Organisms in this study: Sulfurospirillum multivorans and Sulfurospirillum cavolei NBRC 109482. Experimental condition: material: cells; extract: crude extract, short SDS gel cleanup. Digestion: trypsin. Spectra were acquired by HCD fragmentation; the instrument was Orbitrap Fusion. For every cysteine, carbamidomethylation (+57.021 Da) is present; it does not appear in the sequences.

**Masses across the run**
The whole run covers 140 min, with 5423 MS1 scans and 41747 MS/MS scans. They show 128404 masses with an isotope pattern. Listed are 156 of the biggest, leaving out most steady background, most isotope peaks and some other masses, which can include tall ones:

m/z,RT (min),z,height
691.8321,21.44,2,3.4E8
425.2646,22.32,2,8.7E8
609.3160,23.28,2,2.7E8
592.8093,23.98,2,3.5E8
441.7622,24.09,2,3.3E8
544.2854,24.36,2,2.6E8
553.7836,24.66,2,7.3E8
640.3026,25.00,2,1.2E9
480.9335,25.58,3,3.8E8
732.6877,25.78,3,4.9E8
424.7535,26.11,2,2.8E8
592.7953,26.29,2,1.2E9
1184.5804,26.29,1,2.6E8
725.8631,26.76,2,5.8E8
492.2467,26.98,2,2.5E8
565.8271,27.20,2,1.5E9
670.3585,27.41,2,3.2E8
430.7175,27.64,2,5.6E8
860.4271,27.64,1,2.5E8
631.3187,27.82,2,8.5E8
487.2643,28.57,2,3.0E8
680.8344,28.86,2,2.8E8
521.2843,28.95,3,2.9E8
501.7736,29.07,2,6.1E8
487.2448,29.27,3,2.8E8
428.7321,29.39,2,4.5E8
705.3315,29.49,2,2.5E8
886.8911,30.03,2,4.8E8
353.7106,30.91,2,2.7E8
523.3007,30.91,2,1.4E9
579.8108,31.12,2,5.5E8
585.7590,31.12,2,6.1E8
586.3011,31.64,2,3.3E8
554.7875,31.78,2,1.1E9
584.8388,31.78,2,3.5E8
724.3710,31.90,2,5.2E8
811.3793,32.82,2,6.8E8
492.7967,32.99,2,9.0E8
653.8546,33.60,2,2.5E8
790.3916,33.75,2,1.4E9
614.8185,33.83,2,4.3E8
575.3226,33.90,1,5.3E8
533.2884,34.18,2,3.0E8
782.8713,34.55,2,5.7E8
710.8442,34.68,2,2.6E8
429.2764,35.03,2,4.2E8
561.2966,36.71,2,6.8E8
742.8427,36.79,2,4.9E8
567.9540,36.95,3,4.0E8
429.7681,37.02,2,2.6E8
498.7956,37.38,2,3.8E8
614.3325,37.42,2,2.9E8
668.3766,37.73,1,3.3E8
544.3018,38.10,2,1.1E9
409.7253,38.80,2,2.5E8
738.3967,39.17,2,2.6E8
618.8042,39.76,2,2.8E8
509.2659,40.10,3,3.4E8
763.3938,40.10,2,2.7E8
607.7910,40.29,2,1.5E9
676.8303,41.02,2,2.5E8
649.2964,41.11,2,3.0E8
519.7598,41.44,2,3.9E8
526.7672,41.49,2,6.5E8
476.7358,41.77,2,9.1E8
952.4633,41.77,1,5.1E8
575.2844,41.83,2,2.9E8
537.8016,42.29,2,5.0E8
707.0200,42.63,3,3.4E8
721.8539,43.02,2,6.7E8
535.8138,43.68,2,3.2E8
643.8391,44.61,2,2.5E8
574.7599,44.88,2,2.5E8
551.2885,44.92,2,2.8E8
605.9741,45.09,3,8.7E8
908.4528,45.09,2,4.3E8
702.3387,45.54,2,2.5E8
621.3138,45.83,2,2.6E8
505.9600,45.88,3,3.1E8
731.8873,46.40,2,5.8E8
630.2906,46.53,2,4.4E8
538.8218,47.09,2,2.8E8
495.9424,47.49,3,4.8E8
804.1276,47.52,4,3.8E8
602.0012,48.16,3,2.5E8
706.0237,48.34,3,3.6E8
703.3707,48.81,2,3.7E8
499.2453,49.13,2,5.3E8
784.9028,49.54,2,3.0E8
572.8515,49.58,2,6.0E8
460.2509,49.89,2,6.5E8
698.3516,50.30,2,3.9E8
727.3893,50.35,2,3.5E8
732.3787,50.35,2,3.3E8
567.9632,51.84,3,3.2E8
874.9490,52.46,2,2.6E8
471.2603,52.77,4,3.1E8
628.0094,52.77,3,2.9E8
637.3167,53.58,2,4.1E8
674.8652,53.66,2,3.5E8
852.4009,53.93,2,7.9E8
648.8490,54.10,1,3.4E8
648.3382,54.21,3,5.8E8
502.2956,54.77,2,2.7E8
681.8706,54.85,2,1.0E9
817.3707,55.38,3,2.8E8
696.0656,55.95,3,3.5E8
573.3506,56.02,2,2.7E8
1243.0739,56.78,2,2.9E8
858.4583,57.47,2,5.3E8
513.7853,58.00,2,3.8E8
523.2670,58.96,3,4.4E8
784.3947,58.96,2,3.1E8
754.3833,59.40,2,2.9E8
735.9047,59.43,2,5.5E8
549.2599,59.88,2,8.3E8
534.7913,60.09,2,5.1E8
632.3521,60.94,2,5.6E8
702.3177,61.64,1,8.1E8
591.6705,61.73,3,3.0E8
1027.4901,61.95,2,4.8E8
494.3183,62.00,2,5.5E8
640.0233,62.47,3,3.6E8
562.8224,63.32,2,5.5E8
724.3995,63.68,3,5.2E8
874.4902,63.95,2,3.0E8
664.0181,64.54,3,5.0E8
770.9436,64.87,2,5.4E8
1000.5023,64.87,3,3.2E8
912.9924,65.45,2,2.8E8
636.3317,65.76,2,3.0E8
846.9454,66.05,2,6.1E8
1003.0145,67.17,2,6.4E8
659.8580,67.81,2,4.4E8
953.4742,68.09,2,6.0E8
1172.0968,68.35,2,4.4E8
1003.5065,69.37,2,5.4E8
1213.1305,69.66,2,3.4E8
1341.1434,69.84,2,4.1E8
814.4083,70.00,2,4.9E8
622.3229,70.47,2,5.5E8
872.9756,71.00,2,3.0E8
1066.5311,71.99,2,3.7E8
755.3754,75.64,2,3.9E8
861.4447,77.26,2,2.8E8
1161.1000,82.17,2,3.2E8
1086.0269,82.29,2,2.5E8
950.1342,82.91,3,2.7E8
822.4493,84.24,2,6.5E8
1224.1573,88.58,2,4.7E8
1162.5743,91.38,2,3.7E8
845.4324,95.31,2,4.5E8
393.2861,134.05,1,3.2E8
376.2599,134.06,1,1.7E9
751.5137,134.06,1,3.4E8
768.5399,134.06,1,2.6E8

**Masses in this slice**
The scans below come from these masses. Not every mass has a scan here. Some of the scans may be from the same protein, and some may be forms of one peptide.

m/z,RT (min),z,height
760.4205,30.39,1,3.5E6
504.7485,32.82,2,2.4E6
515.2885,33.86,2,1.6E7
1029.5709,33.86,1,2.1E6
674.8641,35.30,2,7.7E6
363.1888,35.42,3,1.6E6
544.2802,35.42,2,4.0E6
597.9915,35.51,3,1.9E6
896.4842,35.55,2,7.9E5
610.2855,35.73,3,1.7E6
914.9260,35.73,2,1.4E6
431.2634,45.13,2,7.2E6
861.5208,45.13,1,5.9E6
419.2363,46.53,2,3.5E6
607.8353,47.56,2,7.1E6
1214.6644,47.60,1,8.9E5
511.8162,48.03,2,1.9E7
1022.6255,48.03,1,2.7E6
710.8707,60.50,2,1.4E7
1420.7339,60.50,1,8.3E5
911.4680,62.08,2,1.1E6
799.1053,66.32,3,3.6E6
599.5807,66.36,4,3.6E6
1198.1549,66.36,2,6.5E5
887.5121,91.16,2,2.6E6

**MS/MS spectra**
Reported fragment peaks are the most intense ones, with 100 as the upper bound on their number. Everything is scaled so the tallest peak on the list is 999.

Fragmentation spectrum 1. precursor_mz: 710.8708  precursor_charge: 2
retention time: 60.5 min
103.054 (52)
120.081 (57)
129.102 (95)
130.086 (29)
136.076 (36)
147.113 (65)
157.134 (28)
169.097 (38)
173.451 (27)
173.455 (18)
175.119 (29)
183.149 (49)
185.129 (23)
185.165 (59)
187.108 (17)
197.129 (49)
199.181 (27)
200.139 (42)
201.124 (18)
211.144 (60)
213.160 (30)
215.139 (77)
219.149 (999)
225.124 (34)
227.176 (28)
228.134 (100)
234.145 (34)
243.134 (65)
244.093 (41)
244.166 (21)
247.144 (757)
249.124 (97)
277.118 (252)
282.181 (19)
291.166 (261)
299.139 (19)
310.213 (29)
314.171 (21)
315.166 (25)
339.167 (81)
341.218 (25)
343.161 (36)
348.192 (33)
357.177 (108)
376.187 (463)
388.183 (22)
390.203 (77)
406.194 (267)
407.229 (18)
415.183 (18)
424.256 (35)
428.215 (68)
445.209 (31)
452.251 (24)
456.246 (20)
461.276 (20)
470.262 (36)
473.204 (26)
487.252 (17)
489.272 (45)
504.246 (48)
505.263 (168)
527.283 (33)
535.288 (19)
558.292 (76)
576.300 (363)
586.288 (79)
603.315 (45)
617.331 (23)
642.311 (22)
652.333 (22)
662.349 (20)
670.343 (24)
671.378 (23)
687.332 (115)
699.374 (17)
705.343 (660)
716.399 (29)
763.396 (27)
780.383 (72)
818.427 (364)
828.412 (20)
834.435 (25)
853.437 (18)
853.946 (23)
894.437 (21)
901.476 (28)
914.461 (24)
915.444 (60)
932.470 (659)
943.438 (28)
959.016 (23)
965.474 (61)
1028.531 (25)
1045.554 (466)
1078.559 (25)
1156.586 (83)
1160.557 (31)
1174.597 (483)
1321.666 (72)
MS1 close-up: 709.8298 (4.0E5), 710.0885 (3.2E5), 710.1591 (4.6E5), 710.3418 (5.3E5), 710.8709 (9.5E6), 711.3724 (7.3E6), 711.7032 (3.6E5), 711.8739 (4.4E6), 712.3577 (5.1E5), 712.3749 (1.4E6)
Peptide call: VFELNIEAVDGSK
How sure: confident, 99%
Fragment assignments:
imm. F: 120.081
y1-18: 129.102
y1-17: 130.086
y1: 147.113
int(LN-28): 200.139
int(EL-28): 215.139
a2: 219.149
int(EL-18): 225.124
int(LN): 228.134
y2: 234.145
int(EL): 243.134
b2: 247.144
int(FE-28): 249.124
int(FE): 277.118
y3: 291.166
int(IEA): 314.171
int(ELN-18): 339.167
int(LNI): 341.218
int(AVDG): 343.161
a3: 348.192
int(ELN): 357.177
b3: 376.187
y4-18: 388.183
int(FEL): 390.203
y4: 406.194
int(EAVD): 415.183
int(NIEA): 428.215
a4: 461.276
int(ELNI): 470.262
y5-18: 487.252
b4: 489.272
int(FELN): 504.246
y5: 505.263
y6-18: 558.292
y6: 576.300
b5-17: 586.288
b5: 603.315
y12-18^2: 652.333
y7-18: 687.332
b6-17: 699.374
y7: 705.343
b6: 716.399
y8: 818.427
b7-17: 828.412
y9-18: 914.461
y9-17: 915.444
y9: 932.470
y10-17: 1028.531
y10: 1045.554
y11-18: 1156.586
y11: 1174.597
y12: 1321.666
Another precursor seems to contribute: VIPLVLEGKDVMATAQTGTGK, 3+, precursor 710.06. Ions: b2 213.160, b3 310.213, y7 662.349, y8 763.396, y9 834.435, y10 965.474

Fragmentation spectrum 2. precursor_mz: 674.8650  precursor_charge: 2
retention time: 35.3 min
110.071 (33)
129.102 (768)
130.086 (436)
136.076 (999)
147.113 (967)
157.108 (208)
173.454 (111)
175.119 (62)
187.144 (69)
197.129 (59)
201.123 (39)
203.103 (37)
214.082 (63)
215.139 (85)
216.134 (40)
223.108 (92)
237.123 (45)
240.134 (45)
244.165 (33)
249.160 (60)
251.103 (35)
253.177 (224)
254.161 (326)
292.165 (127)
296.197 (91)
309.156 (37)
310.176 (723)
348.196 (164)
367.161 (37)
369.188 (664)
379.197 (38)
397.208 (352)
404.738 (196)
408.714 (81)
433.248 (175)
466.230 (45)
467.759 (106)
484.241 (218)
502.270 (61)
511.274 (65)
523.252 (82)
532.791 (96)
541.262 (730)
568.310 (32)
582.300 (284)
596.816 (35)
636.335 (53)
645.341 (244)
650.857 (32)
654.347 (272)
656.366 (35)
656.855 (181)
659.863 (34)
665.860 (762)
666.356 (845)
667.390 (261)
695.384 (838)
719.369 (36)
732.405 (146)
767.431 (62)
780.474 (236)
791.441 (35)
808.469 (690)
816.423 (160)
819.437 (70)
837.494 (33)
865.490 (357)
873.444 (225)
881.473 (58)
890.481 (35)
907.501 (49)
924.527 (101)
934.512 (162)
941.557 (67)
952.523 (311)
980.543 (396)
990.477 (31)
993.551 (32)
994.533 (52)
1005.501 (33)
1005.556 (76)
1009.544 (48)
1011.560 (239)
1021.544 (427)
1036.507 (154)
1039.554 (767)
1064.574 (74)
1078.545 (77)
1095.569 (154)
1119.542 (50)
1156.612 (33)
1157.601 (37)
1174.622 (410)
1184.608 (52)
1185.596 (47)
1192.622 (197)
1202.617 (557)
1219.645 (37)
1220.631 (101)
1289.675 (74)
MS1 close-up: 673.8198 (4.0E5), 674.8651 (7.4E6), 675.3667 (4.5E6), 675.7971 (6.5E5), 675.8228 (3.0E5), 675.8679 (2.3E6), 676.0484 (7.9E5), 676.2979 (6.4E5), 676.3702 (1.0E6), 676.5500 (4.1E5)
Peptide call: RPDVNIIGSSYK
How sure: confident, 99%
Fragment assignments:
y1-18: 129.102
y1-17: 130.086
imm. Y: 136.076
y1: 147.113
int(SY-28): 223.108
int(SY): 251.103
b2: 254.161
y2-18: 292.165
y2: 310.176
b6^2: 348.196
b3: 369.188
y3-18: 379.197
y3: 397.208
b7^2: 404.738
b8^2: 433.248
y4-18: 466.230
b9-18^2: 467.759
y4: 484.241
b10-18^2: 511.274
y5-18: 523.252
y5: 541.262
b5: 582.300
y11^2: 596.816
y6-18: 636.335
y6: 654.347
prec-18^2: 665.860
prec-17^2: 666.356
a6: 667.390
b6: 695.384
y7: 767.431
a7: 780.474
b7-17: 791.441
b7: 808.469
a8: 837.494
b8: 865.490
y8: 881.473
a9: 924.527
b9-18: 934.512
b9: 952.523
y9: 980.543
a10: 1011.560
b10-18: 1021.544
b10: 1039.554
y10-17: 1078.545
y10: 1095.569
y11-18: 1174.622
b11-18: 1184.608
b11-17: 1185.596
y11: 1192.622
b11: 1202.617
Another precursor seems to contribute: ITVYGPPTTSGTR, 2+, precursor 675.36. Ions: y1 175.119, b2 215.139, y7 719.369, y8 816.423, y9 873.444, y10 1036.507

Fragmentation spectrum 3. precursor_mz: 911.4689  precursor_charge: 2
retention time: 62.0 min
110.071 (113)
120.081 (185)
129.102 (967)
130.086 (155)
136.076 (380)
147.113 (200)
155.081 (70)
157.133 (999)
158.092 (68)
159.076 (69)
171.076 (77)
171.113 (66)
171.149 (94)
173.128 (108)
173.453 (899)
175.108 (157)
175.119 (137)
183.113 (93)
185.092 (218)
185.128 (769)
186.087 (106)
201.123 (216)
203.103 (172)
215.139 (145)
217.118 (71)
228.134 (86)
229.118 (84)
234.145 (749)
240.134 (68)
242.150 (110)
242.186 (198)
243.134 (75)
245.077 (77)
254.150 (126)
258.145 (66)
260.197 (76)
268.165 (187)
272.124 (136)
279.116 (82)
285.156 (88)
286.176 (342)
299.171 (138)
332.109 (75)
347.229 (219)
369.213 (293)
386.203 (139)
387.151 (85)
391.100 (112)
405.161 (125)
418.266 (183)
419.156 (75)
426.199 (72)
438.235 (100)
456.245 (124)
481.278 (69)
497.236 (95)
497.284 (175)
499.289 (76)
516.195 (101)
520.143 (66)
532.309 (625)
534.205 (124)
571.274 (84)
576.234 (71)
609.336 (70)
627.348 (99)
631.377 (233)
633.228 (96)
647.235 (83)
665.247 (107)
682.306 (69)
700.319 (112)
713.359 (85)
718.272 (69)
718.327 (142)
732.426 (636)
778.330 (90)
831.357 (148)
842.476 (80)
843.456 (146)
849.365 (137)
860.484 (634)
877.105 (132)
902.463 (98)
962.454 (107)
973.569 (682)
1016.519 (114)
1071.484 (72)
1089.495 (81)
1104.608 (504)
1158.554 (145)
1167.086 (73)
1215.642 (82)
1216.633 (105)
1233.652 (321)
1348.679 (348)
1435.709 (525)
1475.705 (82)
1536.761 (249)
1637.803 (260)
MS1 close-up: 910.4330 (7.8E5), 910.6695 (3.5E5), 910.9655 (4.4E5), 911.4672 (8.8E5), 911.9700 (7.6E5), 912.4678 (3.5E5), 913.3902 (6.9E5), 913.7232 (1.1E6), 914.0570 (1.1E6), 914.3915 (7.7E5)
Peptide call: AITTSDEMLQTVNALKS
How sure: confident, 99%
Fragment assignments:
a2: 157.133
int(NA-28): 158.092
int(TV-28): 173.128
int(TT-28): 175.108
int(TV-18): 183.113
int(TT-18): 185.092
b2: 185.128
int(NA): 186.087
int(TV): 201.123
int(TT): 203.103
int(IT): 215.139
y2-17: 217.118
y2: 234.145
int(LQ): 242.150
int(LK): 242.186
int(DE): 245.077
b3-18: 268.165
int(VNA): 285.156
b3: 286.176
int(NAL): 299.171
int(SDE): 332.109
y3: 347.229
b4-18: 369.213
int(TVNA): 386.203
int(TTSD): 405.161
y4: 418.266
b5-18: 456.245
y5: 532.309
b6-18: 571.274
y6: 631.377
b7-18: 700.319
b7: 718.327
y7: 732.426
b8-18: 831.357
y8-18: 842.476
y8-17: 843.456
b8: 849.365
y8: 860.484
prec-18^2: 902.463
b9: 962.454
y9: 973.569
y10: 1104.608
y11-18: 1215.642
y11-17: 1216.633
y11: 1233.652
y12: 1348.679
y13: 1435.709
b14: 1475.705
y14: 1536.761
y15: 1637.803

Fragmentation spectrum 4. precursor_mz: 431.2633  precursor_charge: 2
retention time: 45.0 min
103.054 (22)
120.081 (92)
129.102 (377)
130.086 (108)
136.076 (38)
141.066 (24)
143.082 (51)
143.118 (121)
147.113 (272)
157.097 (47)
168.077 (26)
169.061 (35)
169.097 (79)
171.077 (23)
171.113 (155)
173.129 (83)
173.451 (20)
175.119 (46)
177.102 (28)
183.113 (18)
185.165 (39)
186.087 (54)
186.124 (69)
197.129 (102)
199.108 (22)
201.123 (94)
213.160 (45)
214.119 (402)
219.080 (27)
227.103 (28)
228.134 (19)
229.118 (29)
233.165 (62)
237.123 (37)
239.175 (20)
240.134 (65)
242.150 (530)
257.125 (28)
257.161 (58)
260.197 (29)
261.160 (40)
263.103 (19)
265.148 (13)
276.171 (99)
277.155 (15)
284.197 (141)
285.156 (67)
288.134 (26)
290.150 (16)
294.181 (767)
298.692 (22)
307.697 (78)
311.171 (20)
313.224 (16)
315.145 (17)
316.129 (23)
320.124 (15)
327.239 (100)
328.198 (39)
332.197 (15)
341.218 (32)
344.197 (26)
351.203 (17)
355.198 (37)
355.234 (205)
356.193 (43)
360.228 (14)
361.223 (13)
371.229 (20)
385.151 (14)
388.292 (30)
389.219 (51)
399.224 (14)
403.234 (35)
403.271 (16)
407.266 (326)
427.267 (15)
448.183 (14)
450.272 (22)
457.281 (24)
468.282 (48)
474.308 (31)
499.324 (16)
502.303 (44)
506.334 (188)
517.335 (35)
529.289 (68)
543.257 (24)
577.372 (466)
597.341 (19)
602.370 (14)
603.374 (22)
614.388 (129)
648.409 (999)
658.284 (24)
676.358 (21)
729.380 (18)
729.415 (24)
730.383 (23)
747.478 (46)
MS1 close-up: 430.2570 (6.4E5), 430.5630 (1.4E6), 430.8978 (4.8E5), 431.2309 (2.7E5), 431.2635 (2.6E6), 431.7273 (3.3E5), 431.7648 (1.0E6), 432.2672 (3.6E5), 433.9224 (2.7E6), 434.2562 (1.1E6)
Peptide call: GGVAAVIFK
How sure: confident, 99%
Fragment assignments:
imm. F: 120.081
y1-18: 129.102
y1-17: 130.086
int(AA): 143.082
int(VA-28): 143.118
y1: 147.113
int(GV): 157.097
int(VA): 171.113
int(VI-28): 185.165
a3: 186.124
int(VI): 213.160
b3: 214.119
int(GVA): 228.134
int(IF-28): 233.165
int(VAA): 242.150
a4: 257.161
int(IF): 261.160
y2-18: 276.171
y2-17: 277.155
int(AVI): 284.197
b4: 285.156
y2: 294.181
a5: 328.198
int(VAAV): 341.218
int(AAVI): 355.234
b5: 356.193
int(VIF): 360.228
y3: 407.266
y4: 506.334
y5: 577.372
y6: 648.409
y7: 747.478

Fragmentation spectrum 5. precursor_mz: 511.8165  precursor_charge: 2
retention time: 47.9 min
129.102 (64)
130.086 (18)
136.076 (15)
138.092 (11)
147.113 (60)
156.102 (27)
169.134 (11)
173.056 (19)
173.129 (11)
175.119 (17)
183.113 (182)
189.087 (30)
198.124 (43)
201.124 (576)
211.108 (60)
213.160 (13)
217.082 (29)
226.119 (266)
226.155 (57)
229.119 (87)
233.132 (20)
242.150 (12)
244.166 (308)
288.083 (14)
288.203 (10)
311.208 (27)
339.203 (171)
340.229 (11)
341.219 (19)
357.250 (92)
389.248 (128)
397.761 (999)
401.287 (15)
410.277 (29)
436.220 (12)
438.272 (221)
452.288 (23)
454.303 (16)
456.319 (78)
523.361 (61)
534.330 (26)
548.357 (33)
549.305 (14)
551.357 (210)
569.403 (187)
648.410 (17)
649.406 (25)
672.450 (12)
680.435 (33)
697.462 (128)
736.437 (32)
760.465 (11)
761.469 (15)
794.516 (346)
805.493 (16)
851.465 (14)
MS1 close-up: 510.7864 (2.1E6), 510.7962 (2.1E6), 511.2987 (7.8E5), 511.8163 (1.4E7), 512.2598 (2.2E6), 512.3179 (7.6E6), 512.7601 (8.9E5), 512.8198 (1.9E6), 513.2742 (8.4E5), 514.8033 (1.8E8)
Peptide call: EVPQIVLPK
How sure: confident, 99%
Fragment assignments:
y1-18: 129.102
y1-17: 130.086
y1: 147.113
int(PQ-28): 198.124
a2: 201.124
b2-18: 211.108
int(IV): 213.160
int(PQ): 226.119
y2-18: 226.155
b2: 229.119
int(QI): 242.150
y2: 244.166
int(PQI): 339.203
int(QIV): 341.219
y3: 357.250
y7-17^2: 389.248
y7^2: 397.761
b4-18: 436.220
int(VPQI): 438.272
int(QIVL): 454.303
y4: 456.319
b5-18: 549.305
int(PQIVL): 551.357
y5: 569.403
int(PQIVLP): 648.410
y6-17: 680.435
y6: 697.462
y7: 794.516
Another precursor seems to contribute: DGDSTFLIR, 2+, precursor 512.26. Ions: b2 173.056, y1 175.119, b3 288.083, y2 288.203, y3 401.287, y4 548.357, y5 649.406, y6 736.437, y7 851.465

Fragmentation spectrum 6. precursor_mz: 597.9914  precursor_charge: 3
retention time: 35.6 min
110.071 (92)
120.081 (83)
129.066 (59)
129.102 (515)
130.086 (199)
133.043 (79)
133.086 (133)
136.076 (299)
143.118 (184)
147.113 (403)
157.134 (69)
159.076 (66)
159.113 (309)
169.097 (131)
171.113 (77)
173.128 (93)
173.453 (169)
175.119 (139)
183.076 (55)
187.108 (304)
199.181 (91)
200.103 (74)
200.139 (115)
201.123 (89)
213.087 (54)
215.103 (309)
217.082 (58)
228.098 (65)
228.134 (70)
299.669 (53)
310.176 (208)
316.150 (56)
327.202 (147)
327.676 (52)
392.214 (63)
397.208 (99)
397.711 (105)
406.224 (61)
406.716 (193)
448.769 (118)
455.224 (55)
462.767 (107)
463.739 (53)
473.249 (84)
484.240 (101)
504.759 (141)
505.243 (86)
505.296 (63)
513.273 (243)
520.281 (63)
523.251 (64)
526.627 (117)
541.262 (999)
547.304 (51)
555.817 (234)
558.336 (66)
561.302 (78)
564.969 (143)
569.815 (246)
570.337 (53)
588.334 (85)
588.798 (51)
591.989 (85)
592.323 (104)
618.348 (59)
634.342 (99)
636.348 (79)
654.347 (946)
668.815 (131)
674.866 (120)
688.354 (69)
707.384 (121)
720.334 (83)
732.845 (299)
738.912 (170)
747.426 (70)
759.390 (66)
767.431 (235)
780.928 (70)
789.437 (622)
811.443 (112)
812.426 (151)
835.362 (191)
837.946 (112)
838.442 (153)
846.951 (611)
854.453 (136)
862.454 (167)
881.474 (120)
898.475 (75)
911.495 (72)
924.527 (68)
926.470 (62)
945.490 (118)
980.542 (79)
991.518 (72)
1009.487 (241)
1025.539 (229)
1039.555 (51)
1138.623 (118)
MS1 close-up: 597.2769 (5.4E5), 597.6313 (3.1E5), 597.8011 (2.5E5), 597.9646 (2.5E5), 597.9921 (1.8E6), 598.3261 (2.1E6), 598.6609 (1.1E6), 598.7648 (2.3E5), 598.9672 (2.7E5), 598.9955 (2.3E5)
Against scan 2, this peptide measures about 443.24 Da heavier. Shared peaks include scan 2's y2, y3, y4, y5, y6, y7, y8 and y9. Moved by the same mass, divided by the ion's charge: that scan's b3 to 812.426 (b7 here), b5 to 1025.539 (b9 here), b6 to 1138.623 (b10 here), b6^2 to 569.815 (b10^2 here).
Peptide call: VDTKRPDVNIIGSSYK
How sure: confident, 99%
Fragment assignments:
y1-18: 129.102
y1-17: 130.086
imm. Y: 136.076
int(IG-28): 143.118
y1: 147.113
int(IG): 171.113
a2: 187.108
int(NI-28): 200.139
int(PD): 213.087
b2: 215.103
int(DT): 217.082
int(NI): 228.134
y2: 310.176
b3: 316.150
int(VNI): 327.202
y6^2: 327.676
y3: 397.208
b7-18^2: 397.711
b7^2: 406.716
y4: 484.240
b9-17^2: 504.759
b9^2: 513.273
y5-18: 523.251
y14^3: 526.627
y5: 541.262
b10-17^2: 561.302
y15^3: 564.969
b10^2: 569.815
prec-18^3: 591.989
prec-18^3 M+1: 592.323
y6: 654.347
y12^2: 674.866
y13^2: 738.912
y7: 767.431
y14-17^2: 780.928
y14^2: 789.437
b7: 812.426
y15-18^2: 837.946
y15-17^2: 838.442
y15^2: 846.951
y8: 881.474
b8: 911.495
y9: 980.542
b9: 1025.539
b10: 1138.623

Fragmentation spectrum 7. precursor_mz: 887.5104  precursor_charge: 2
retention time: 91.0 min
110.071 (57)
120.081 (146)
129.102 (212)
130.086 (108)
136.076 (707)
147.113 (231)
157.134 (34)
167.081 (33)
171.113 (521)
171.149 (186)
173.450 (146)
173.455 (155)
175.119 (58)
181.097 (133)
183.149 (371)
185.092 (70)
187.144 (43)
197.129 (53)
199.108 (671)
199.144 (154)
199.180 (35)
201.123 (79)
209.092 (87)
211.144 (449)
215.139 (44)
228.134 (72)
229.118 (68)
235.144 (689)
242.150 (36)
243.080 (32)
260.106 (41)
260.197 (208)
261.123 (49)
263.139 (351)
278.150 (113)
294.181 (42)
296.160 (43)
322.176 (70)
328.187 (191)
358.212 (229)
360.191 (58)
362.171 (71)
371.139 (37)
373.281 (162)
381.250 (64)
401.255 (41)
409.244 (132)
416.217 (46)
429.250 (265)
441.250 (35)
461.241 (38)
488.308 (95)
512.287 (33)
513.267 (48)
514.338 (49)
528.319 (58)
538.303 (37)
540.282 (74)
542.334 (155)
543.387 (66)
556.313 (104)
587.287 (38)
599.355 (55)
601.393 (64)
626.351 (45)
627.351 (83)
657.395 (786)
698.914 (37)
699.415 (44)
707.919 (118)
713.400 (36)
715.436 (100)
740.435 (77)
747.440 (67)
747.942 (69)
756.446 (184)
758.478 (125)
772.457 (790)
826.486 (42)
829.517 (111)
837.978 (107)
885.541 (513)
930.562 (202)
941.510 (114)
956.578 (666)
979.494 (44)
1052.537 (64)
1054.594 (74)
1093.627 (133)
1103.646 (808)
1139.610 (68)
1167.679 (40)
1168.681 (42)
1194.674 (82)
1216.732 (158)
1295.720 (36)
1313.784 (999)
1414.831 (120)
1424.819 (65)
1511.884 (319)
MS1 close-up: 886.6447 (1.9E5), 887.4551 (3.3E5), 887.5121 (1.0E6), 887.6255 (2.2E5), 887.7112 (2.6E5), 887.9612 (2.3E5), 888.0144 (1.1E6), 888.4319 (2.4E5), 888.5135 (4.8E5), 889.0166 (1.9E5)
Peptide call: VYPTPLFALGNLDLLK
How sure: confident, 99%
Fragment assignments:
imm. F: 120.081
y1-18: 129.102
y1-17: 130.086
imm. Y: 136.076
y1: 147.113
int(LG): 171.113
int(PT-18): 181.097
int(PL-28): 183.149
int(PT): 199.108
int(LD-28): 201.123
int(PL): 211.144
int(NL): 228.134
int(LD): 229.118
a2: 235.144
int(ALG): 242.150
y2: 260.197
int(YP): 261.123
b2: 263.139
int(PTP-18): 278.150
int(PTP): 296.160
int(PLF): 358.212
b3: 360.191
int(YPT): 362.171
y3: 373.281
int(PTPL): 409.244
int(PLFA): 429.250
b4: 461.241
y4: 488.308
b5-18: 540.282
int(PLFAL): 542.334
int(PTPLF): 556.313
int(PLFALG): 599.355
y5: 601.393
int(PTPLFA): 627.351
y12^2: 657.395
y13-18^2: 698.914
y13-18^2 M+1: 699.415
y13^2: 707.919
y6: 715.436
y14-18^2: 747.440
y14-18^2 M+1: 747.942
y14^2: 756.446
y7: 772.457
y15^2: 837.978
y8: 885.541
y9: 956.578
y10: 1103.646
y11: 1216.732
y12: 1313.784
y13: 1414.831
y14: 1511.884
Another precursor seems to contribute: VVEMQSEGGAAGTVHGSLQAGALTTTYTASQGLLLK, 4+, precursor 887.46. Ions: b2 199.144, b3 328.187, y5 543.387, b5 587.287, y7 758.478, y8 829.517, y9 930.562, y10 1093.627, y11 1194.674, y12 1295.720

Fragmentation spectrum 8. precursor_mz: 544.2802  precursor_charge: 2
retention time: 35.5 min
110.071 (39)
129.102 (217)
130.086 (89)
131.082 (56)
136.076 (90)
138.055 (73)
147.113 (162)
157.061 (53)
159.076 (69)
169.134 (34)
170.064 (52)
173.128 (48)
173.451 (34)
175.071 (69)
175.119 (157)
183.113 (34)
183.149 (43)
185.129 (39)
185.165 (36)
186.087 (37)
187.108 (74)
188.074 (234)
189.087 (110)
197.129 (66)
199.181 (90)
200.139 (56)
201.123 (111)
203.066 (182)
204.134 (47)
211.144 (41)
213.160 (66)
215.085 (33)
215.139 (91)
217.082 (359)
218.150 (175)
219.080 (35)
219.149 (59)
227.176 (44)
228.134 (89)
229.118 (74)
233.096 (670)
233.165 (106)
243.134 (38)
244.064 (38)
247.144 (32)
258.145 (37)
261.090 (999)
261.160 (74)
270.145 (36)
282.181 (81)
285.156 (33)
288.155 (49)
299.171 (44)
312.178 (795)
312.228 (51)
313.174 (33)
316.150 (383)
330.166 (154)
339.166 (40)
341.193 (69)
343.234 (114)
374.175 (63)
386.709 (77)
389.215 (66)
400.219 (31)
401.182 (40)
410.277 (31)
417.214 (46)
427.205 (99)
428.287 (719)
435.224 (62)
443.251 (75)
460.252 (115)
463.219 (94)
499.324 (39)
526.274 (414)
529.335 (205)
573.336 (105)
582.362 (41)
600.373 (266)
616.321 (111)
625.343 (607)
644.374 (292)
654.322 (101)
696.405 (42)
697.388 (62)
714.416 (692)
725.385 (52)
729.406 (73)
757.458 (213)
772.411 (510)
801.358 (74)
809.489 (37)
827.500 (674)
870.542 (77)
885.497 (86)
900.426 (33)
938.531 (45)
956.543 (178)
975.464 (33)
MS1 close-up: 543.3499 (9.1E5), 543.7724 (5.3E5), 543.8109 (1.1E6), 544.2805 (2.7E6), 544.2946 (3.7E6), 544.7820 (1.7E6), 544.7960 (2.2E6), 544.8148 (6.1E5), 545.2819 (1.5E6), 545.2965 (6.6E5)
Peptide call: SDLFVVDHR
How sure: confident, 99%
Fragment assignments:
imm. H: 110.071
a2: 175.071
y1: 175.119
b2: 203.066
a3: 288.155
y2: 312.178
y5^2: 313.174
b3: 316.150
y6^2: 386.709
y3: 427.205
a4: 435.224
y7^2: 443.251
b4: 463.219
y4: 526.274
y5: 625.343
y6: 772.411
y7: 885.497
Another precursor seems to contribute: MEINATPIAK, 2+, precursor 544.29. Ions: y1 147.113, y2 218.150, b2 261.090, b3 374.175, y4 428.287, y5 529.335, y6 600.373, y7 714.416, y8 827.500, y9 956.543

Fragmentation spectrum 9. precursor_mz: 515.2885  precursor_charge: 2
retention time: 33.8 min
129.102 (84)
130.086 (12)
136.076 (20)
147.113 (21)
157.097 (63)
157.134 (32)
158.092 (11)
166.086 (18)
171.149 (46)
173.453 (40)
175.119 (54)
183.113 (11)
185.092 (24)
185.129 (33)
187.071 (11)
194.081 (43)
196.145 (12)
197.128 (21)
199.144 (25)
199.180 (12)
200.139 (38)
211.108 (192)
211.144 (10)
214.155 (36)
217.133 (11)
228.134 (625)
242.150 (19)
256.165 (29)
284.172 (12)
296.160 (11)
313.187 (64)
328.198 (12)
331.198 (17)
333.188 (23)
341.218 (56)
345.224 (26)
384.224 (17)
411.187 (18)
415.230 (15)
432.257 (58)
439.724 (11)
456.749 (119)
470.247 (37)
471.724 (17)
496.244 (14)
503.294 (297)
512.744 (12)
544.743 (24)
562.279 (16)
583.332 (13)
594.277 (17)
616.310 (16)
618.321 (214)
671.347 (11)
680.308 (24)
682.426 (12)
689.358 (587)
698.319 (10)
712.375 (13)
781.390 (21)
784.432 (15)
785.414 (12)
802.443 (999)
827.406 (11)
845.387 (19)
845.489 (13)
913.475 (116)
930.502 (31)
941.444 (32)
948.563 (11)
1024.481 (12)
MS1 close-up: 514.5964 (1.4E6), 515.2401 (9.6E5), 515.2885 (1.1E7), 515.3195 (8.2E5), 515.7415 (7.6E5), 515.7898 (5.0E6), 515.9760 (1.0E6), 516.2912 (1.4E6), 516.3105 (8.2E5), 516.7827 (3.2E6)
Peptide call: VQIADASGLR
How sure: confident, 99%
Fragment assignments:
int(IA-28): 157.134
y1-17: 158.092
y1: 175.119
int(IA): 185.129
int(AD): 187.071
a2: 200.139
b2-17: 211.108
int(QI-28): 214.155
b2: 228.134
int(QI): 242.150
int(QIA): 313.187
y3-17: 328.198
b3: 341.218
y3: 345.224
y4-17: 415.230
y4: 432.257
y9-18^2: 456.749
y5: 503.294
y6: 618.321
y7-18: 671.347
y7: 689.358
y8-18: 784.432
y8-17: 785.414
y8: 802.443
y9-17: 913.475
y9: 930.502

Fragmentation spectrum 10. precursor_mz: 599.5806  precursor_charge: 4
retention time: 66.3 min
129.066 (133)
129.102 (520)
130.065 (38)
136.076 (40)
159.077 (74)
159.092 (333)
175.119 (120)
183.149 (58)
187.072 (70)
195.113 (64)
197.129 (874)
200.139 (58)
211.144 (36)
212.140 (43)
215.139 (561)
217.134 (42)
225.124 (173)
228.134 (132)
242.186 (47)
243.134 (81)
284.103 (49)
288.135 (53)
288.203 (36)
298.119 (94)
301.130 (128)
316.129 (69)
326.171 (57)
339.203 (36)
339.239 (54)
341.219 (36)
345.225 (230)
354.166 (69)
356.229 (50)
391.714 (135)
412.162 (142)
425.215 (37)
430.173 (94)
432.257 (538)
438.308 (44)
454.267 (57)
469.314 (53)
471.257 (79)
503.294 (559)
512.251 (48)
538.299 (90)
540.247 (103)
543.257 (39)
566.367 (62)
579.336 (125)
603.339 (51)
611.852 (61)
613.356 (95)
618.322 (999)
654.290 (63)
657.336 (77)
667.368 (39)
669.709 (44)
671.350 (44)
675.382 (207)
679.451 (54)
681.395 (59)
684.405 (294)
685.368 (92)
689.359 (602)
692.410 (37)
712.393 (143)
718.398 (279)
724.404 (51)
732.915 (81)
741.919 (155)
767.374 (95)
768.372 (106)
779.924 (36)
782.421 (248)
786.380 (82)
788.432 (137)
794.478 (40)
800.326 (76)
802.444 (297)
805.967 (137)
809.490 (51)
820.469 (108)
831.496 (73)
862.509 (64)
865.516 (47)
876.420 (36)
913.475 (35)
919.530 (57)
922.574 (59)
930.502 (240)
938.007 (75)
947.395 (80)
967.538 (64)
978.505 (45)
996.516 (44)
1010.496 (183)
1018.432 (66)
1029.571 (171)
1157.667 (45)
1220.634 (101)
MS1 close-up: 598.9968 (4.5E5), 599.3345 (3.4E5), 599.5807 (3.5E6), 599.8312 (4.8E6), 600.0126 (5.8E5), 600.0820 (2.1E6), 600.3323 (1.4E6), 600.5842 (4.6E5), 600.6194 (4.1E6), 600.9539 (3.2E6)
Relative to scan 9, the neutral mass is about 1365.73 Da heavier. Shared peaks include scan 9's y1, y3, y4, y5, y6, y7, y8 and y9.
Peptide call: EIEWNLKDPIKVQIADASGLR
How sure: confident, 99%
Fragment assignments:
int(AS): 159.077
imm. W: 159.092
y1: 175.119
int(PI-28): 183.149
int(AD): 187.072
int(NL-28): 200.139
int(PI): 211.144
a2: 215.139
b2-18: 225.124
int(NL): 228.134
int(LK): 242.186
b2: 243.134
int(EW-28): 288.135
y2: 288.203
int(EW-18): 298.119
int(WN): 301.130
int(EW): 316.129
int(DPI): 326.171
int(PIK): 339.239
int(VQI): 341.219
y3: 345.225
b3-18: 354.166
int(NLK): 356.229
int(EWN-18): 412.162
int(EWN): 430.173
y4: 432.257
int(PIKV): 438.308
int(LKDP): 454.267
int(IKVQ): 469.314
int(NLKD): 471.257
y5: 503.294
b4-18: 540.247
int(IEWN): 543.257
int(PIKVQ): 566.367
y11^2: 579.336
y17^3: 613.356
y6: 618.322
b5-18: 654.290
y7-18: 671.350
y18^3: 675.382
int(PIKVQI): 679.451
y13^2: 684.405
y7: 689.359
y19^3: 718.398
b12-18^2: 724.404
y14-18^2: 732.915
y14^2: 741.919
b6-18: 767.374
b13-18^2: 788.432
y8: 802.444
y15^2: 805.967
y16^2: 862.509
b7: 913.475
y17^2: 919.530
y9: 930.502
b16-18^2: 938.007
b8-18: 1010.496
y10: 1029.571
y11: 1157.667
b10-18: 1220.634

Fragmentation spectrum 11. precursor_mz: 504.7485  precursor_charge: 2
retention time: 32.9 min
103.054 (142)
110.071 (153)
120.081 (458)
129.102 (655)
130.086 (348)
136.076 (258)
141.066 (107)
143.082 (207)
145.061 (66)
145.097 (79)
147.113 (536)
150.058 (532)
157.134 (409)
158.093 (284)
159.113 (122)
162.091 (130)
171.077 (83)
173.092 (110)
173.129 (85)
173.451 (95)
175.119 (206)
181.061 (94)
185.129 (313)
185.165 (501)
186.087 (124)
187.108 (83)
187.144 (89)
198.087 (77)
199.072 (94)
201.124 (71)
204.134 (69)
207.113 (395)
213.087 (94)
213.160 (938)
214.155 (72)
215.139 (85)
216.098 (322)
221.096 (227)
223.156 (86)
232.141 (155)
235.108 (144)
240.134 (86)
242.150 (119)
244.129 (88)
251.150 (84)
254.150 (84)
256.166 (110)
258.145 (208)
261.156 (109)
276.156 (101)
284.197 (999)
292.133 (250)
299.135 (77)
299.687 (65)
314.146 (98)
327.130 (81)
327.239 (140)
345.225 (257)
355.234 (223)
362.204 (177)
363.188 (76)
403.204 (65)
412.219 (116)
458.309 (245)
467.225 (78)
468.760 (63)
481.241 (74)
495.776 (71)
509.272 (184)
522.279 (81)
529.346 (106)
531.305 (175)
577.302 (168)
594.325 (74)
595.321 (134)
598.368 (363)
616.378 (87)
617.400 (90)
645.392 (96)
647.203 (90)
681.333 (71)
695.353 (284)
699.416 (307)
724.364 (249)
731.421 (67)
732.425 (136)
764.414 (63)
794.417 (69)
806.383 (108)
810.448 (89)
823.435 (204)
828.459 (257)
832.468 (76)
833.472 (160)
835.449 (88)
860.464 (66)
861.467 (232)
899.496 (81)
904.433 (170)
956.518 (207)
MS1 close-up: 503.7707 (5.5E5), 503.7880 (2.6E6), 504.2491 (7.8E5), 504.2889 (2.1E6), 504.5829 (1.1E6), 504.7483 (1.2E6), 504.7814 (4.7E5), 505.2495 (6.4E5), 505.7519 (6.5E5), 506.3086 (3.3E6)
Peptide call: NAQWFTNK
How sure: confident, 99%
Fragment assignments:
imm. F: 120.081
y1-18: 129.102
y1-17: 130.086
y1: 147.113
a2: 158.093
b2: 186.087
y2-17: 244.129
y2: 261.156
b3: 314.146
y3: 362.204
y6-18^2: 403.204
y4: 509.272
y5: 695.353
y6-17: 806.383
Another precursor seems to contribute: RLFNISEK, 2+, precursor 503.79. Ions: y2 276.156, y3 363.188, b4 531.305, b6 731.421, b7 860.464

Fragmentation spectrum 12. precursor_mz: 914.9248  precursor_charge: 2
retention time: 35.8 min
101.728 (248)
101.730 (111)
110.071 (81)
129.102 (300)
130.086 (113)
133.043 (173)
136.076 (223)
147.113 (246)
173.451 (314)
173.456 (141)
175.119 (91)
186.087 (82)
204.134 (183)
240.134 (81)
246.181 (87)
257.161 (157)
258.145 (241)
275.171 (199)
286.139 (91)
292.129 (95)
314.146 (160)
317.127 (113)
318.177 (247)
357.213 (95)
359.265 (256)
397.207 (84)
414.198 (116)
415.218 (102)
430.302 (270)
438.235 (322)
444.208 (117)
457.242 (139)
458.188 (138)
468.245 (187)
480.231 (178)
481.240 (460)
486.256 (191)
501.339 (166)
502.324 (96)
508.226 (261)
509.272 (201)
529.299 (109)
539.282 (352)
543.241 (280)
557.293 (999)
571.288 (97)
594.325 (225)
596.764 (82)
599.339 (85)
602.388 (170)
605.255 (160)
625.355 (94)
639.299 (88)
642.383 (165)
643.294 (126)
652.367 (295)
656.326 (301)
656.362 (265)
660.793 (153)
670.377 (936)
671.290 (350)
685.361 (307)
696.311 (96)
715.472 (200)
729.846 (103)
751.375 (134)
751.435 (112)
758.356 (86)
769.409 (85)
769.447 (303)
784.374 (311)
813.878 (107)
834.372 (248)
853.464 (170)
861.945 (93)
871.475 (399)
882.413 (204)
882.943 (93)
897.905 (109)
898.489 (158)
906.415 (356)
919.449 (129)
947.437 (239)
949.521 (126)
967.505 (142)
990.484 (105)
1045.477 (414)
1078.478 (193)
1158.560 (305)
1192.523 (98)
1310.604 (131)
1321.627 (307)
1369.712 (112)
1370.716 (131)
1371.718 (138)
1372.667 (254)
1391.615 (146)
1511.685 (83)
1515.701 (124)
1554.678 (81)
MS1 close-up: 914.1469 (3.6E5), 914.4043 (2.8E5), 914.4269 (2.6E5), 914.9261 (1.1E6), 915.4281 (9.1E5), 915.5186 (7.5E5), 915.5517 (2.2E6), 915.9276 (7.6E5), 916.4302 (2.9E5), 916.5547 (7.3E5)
Peptide call: NAQGHYLYMNQAYQK
How sure: confident, 99%
Fragment assignments:
imm. H: 110.071
y1-18: 129.102
y1-17: 130.086
imm. Y: 136.076
y1: 147.113
b2: 186.087
y2-18: 257.161
y2-17: 258.145
y2: 275.171
b3: 314.146
y3: 438.235
a5: 480.231
b5: 508.226
y4: 509.272
b10^2: 596.764
a6: 643.294
b11^2: 660.793
b6: 671.290
b12^2: 696.311
y11^2: 729.846
y6: 751.375
y12^2: 758.356
b7: 784.374
y13-17^2: 813.878
y7: 882.413
prec-17^2: 906.415
b8: 947.437
y8: 1045.477
b9: 1078.478
y9: 1158.560
b10: 1192.523
y10: 1321.627
b12: 1391.615
y12: 1515.701
b13: 1554.678

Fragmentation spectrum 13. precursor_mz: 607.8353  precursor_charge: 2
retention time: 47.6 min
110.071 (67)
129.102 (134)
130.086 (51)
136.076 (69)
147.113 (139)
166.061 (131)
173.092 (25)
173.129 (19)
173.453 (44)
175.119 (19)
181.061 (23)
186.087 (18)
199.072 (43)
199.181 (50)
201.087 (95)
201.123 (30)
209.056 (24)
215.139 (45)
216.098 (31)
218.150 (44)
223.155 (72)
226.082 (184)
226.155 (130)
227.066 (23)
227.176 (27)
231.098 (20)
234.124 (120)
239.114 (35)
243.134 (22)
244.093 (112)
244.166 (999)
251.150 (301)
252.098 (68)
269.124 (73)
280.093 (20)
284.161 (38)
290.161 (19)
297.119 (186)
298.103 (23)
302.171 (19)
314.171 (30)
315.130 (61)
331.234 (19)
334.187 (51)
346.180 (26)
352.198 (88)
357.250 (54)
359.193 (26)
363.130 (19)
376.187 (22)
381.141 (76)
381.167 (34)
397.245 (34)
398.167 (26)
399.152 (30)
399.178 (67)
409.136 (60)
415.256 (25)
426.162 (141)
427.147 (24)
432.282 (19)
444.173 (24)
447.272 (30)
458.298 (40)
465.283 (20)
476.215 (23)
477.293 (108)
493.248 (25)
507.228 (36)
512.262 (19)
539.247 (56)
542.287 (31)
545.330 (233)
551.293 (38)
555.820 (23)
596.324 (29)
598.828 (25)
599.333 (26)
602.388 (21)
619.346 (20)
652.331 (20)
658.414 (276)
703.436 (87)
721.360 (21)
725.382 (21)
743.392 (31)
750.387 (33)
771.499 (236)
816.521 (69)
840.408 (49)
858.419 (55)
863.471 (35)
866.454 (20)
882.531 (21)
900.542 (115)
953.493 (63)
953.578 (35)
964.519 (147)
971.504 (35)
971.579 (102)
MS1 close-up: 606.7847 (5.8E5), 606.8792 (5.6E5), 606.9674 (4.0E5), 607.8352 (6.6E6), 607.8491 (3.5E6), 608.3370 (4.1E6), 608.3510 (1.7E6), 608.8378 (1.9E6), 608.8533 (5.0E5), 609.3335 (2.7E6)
Peptide call: ENAELLSTLPK
How sure: confident, 99%
Fragment assignments:
y1-18: 129.102
y1-17: 130.086
y1: 147.113
int(AE-28): 173.092
int(LS-28): 173.129
int(NA): 186.087
int(LL-28): 199.181
int(AE): 201.087
int(LS): 201.123
int(TL): 215.139
a2: 216.098
b2-18: 226.082
y2-18: 226.155
b2-17: 227.066
int(LL): 227.176
int(EL): 243.134
b2: 244.093
y2: 244.166
int(LST-18): 284.161
b3-18: 297.119
b3-17: 298.103
int(LST): 302.171
int(AEL): 314.171
b3: 315.130
y3: 357.250
int(LLST): 415.256
b4-18: 426.162
b4-17: 427.147
b4: 444.173
y4: 458.298
b5-18: 539.247
y5: 545.330
prec-18^2: 598.828
prec-18^2 M+1: 599.333
b6-18: 652.331
y6: 658.414
y7: 771.499
b8-18: 840.408
b8: 858.419
y8-18: 882.531
y8: 900.542
b9-18: 953.493
b9: 971.504
y9: 971.579

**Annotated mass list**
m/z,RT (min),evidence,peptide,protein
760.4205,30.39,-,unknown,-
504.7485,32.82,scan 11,NAQWFTNK,histidine kinase (A0AA86E0N0)
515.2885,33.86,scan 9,VQIADASGLR,Periplasmic peptidase (A0AA86DX51)
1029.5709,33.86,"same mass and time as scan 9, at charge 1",VQIADASGLR,Periplasmic peptidase (A0AA86DX51)
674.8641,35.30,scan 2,RPDVNIIGSSYK,Periplasmic peptidase (A0AA86DX51)
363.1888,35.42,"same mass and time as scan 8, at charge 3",SDLFVVDHR,histidine kinase (A0AA86E0N0)
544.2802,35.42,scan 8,SDLFVVDHR,histidine kinase (A0AA86E0N0)
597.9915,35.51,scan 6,VDTKRPDVNIIGSSYK,Periplasmic peptidase (A0AA86DX51)
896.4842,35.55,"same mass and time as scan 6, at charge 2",VDTKRPDVNIIGSSYK,Periplasmic peptidase (A0AA86DX51)
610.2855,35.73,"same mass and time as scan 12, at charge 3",NAQGHYLYMNQAYQK,histidine kinase (A0AA86E0N0)
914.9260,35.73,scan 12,NAQGHYLYMNQAYQK,histidine kinase (A0AA86E0N0)
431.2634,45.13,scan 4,GGVAAVIFK,Periplasmic peptidase (A0AA86DX51)
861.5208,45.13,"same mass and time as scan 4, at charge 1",GGVAAVIFK,Periplasmic peptidase (A0AA86DX51)
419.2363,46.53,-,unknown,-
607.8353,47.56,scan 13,ENAELLSTLPK,histidine kinase (A0AA86E0N0)
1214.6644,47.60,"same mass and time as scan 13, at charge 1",ENAELLSTLPK,histidine kinase (A0AA86E0N0)
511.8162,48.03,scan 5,EVPQIVLPK,Periplasmic peptidase (A0AA86DX51)
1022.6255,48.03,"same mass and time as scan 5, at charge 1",EVPQIVLPK,Periplasmic peptidase (A0AA86DX51)
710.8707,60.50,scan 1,VFELNIEAVDGSK,Periplasmic peptidase (A0AA86DX51)
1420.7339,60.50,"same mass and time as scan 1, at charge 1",VFELNIEAVDGSK,Periplasmic peptidase (A0AA86DX51)
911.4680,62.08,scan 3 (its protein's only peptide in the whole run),AITTSDEMLQTVNALKS,Flagellar basal-body rod protein FlgG (A0AA86APF4) (rests on one peptide)
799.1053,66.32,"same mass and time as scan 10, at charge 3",EIEWNLKDPIKVQIADASGLR,Periplasmic peptidase (A0AA86DX51)
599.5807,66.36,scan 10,EIEWNLKDPIKVQIADASGLR,Periplasmic peptidase (A0AA86DX51)
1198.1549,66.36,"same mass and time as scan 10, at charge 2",EIEWNLKDPIKVQIADASGLR,Periplasmic peptidase (A0AA86DX51)
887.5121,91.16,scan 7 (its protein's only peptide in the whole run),VYPTPLFALGNLDLLK,SMF protein (A0AA86AMW2) (rests on one peptide)

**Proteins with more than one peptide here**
- Scans 1, 2, 4, 5, 6, 9 and 10: 7 peptides of Periplasmic peptidase (SMUL_0321, A0AA86DX51). These scans cover residues 37-66, 110-122, 139-154 and 158-166 of its 456 residues.
- Scans 8, 11, 12 and 13: 4 peptides of histidine kinase (SMUL_2919, A0AA86E0N0). These scans cover residues 57-64, 76-86, 211-219 and 285-299 of its 378 residues.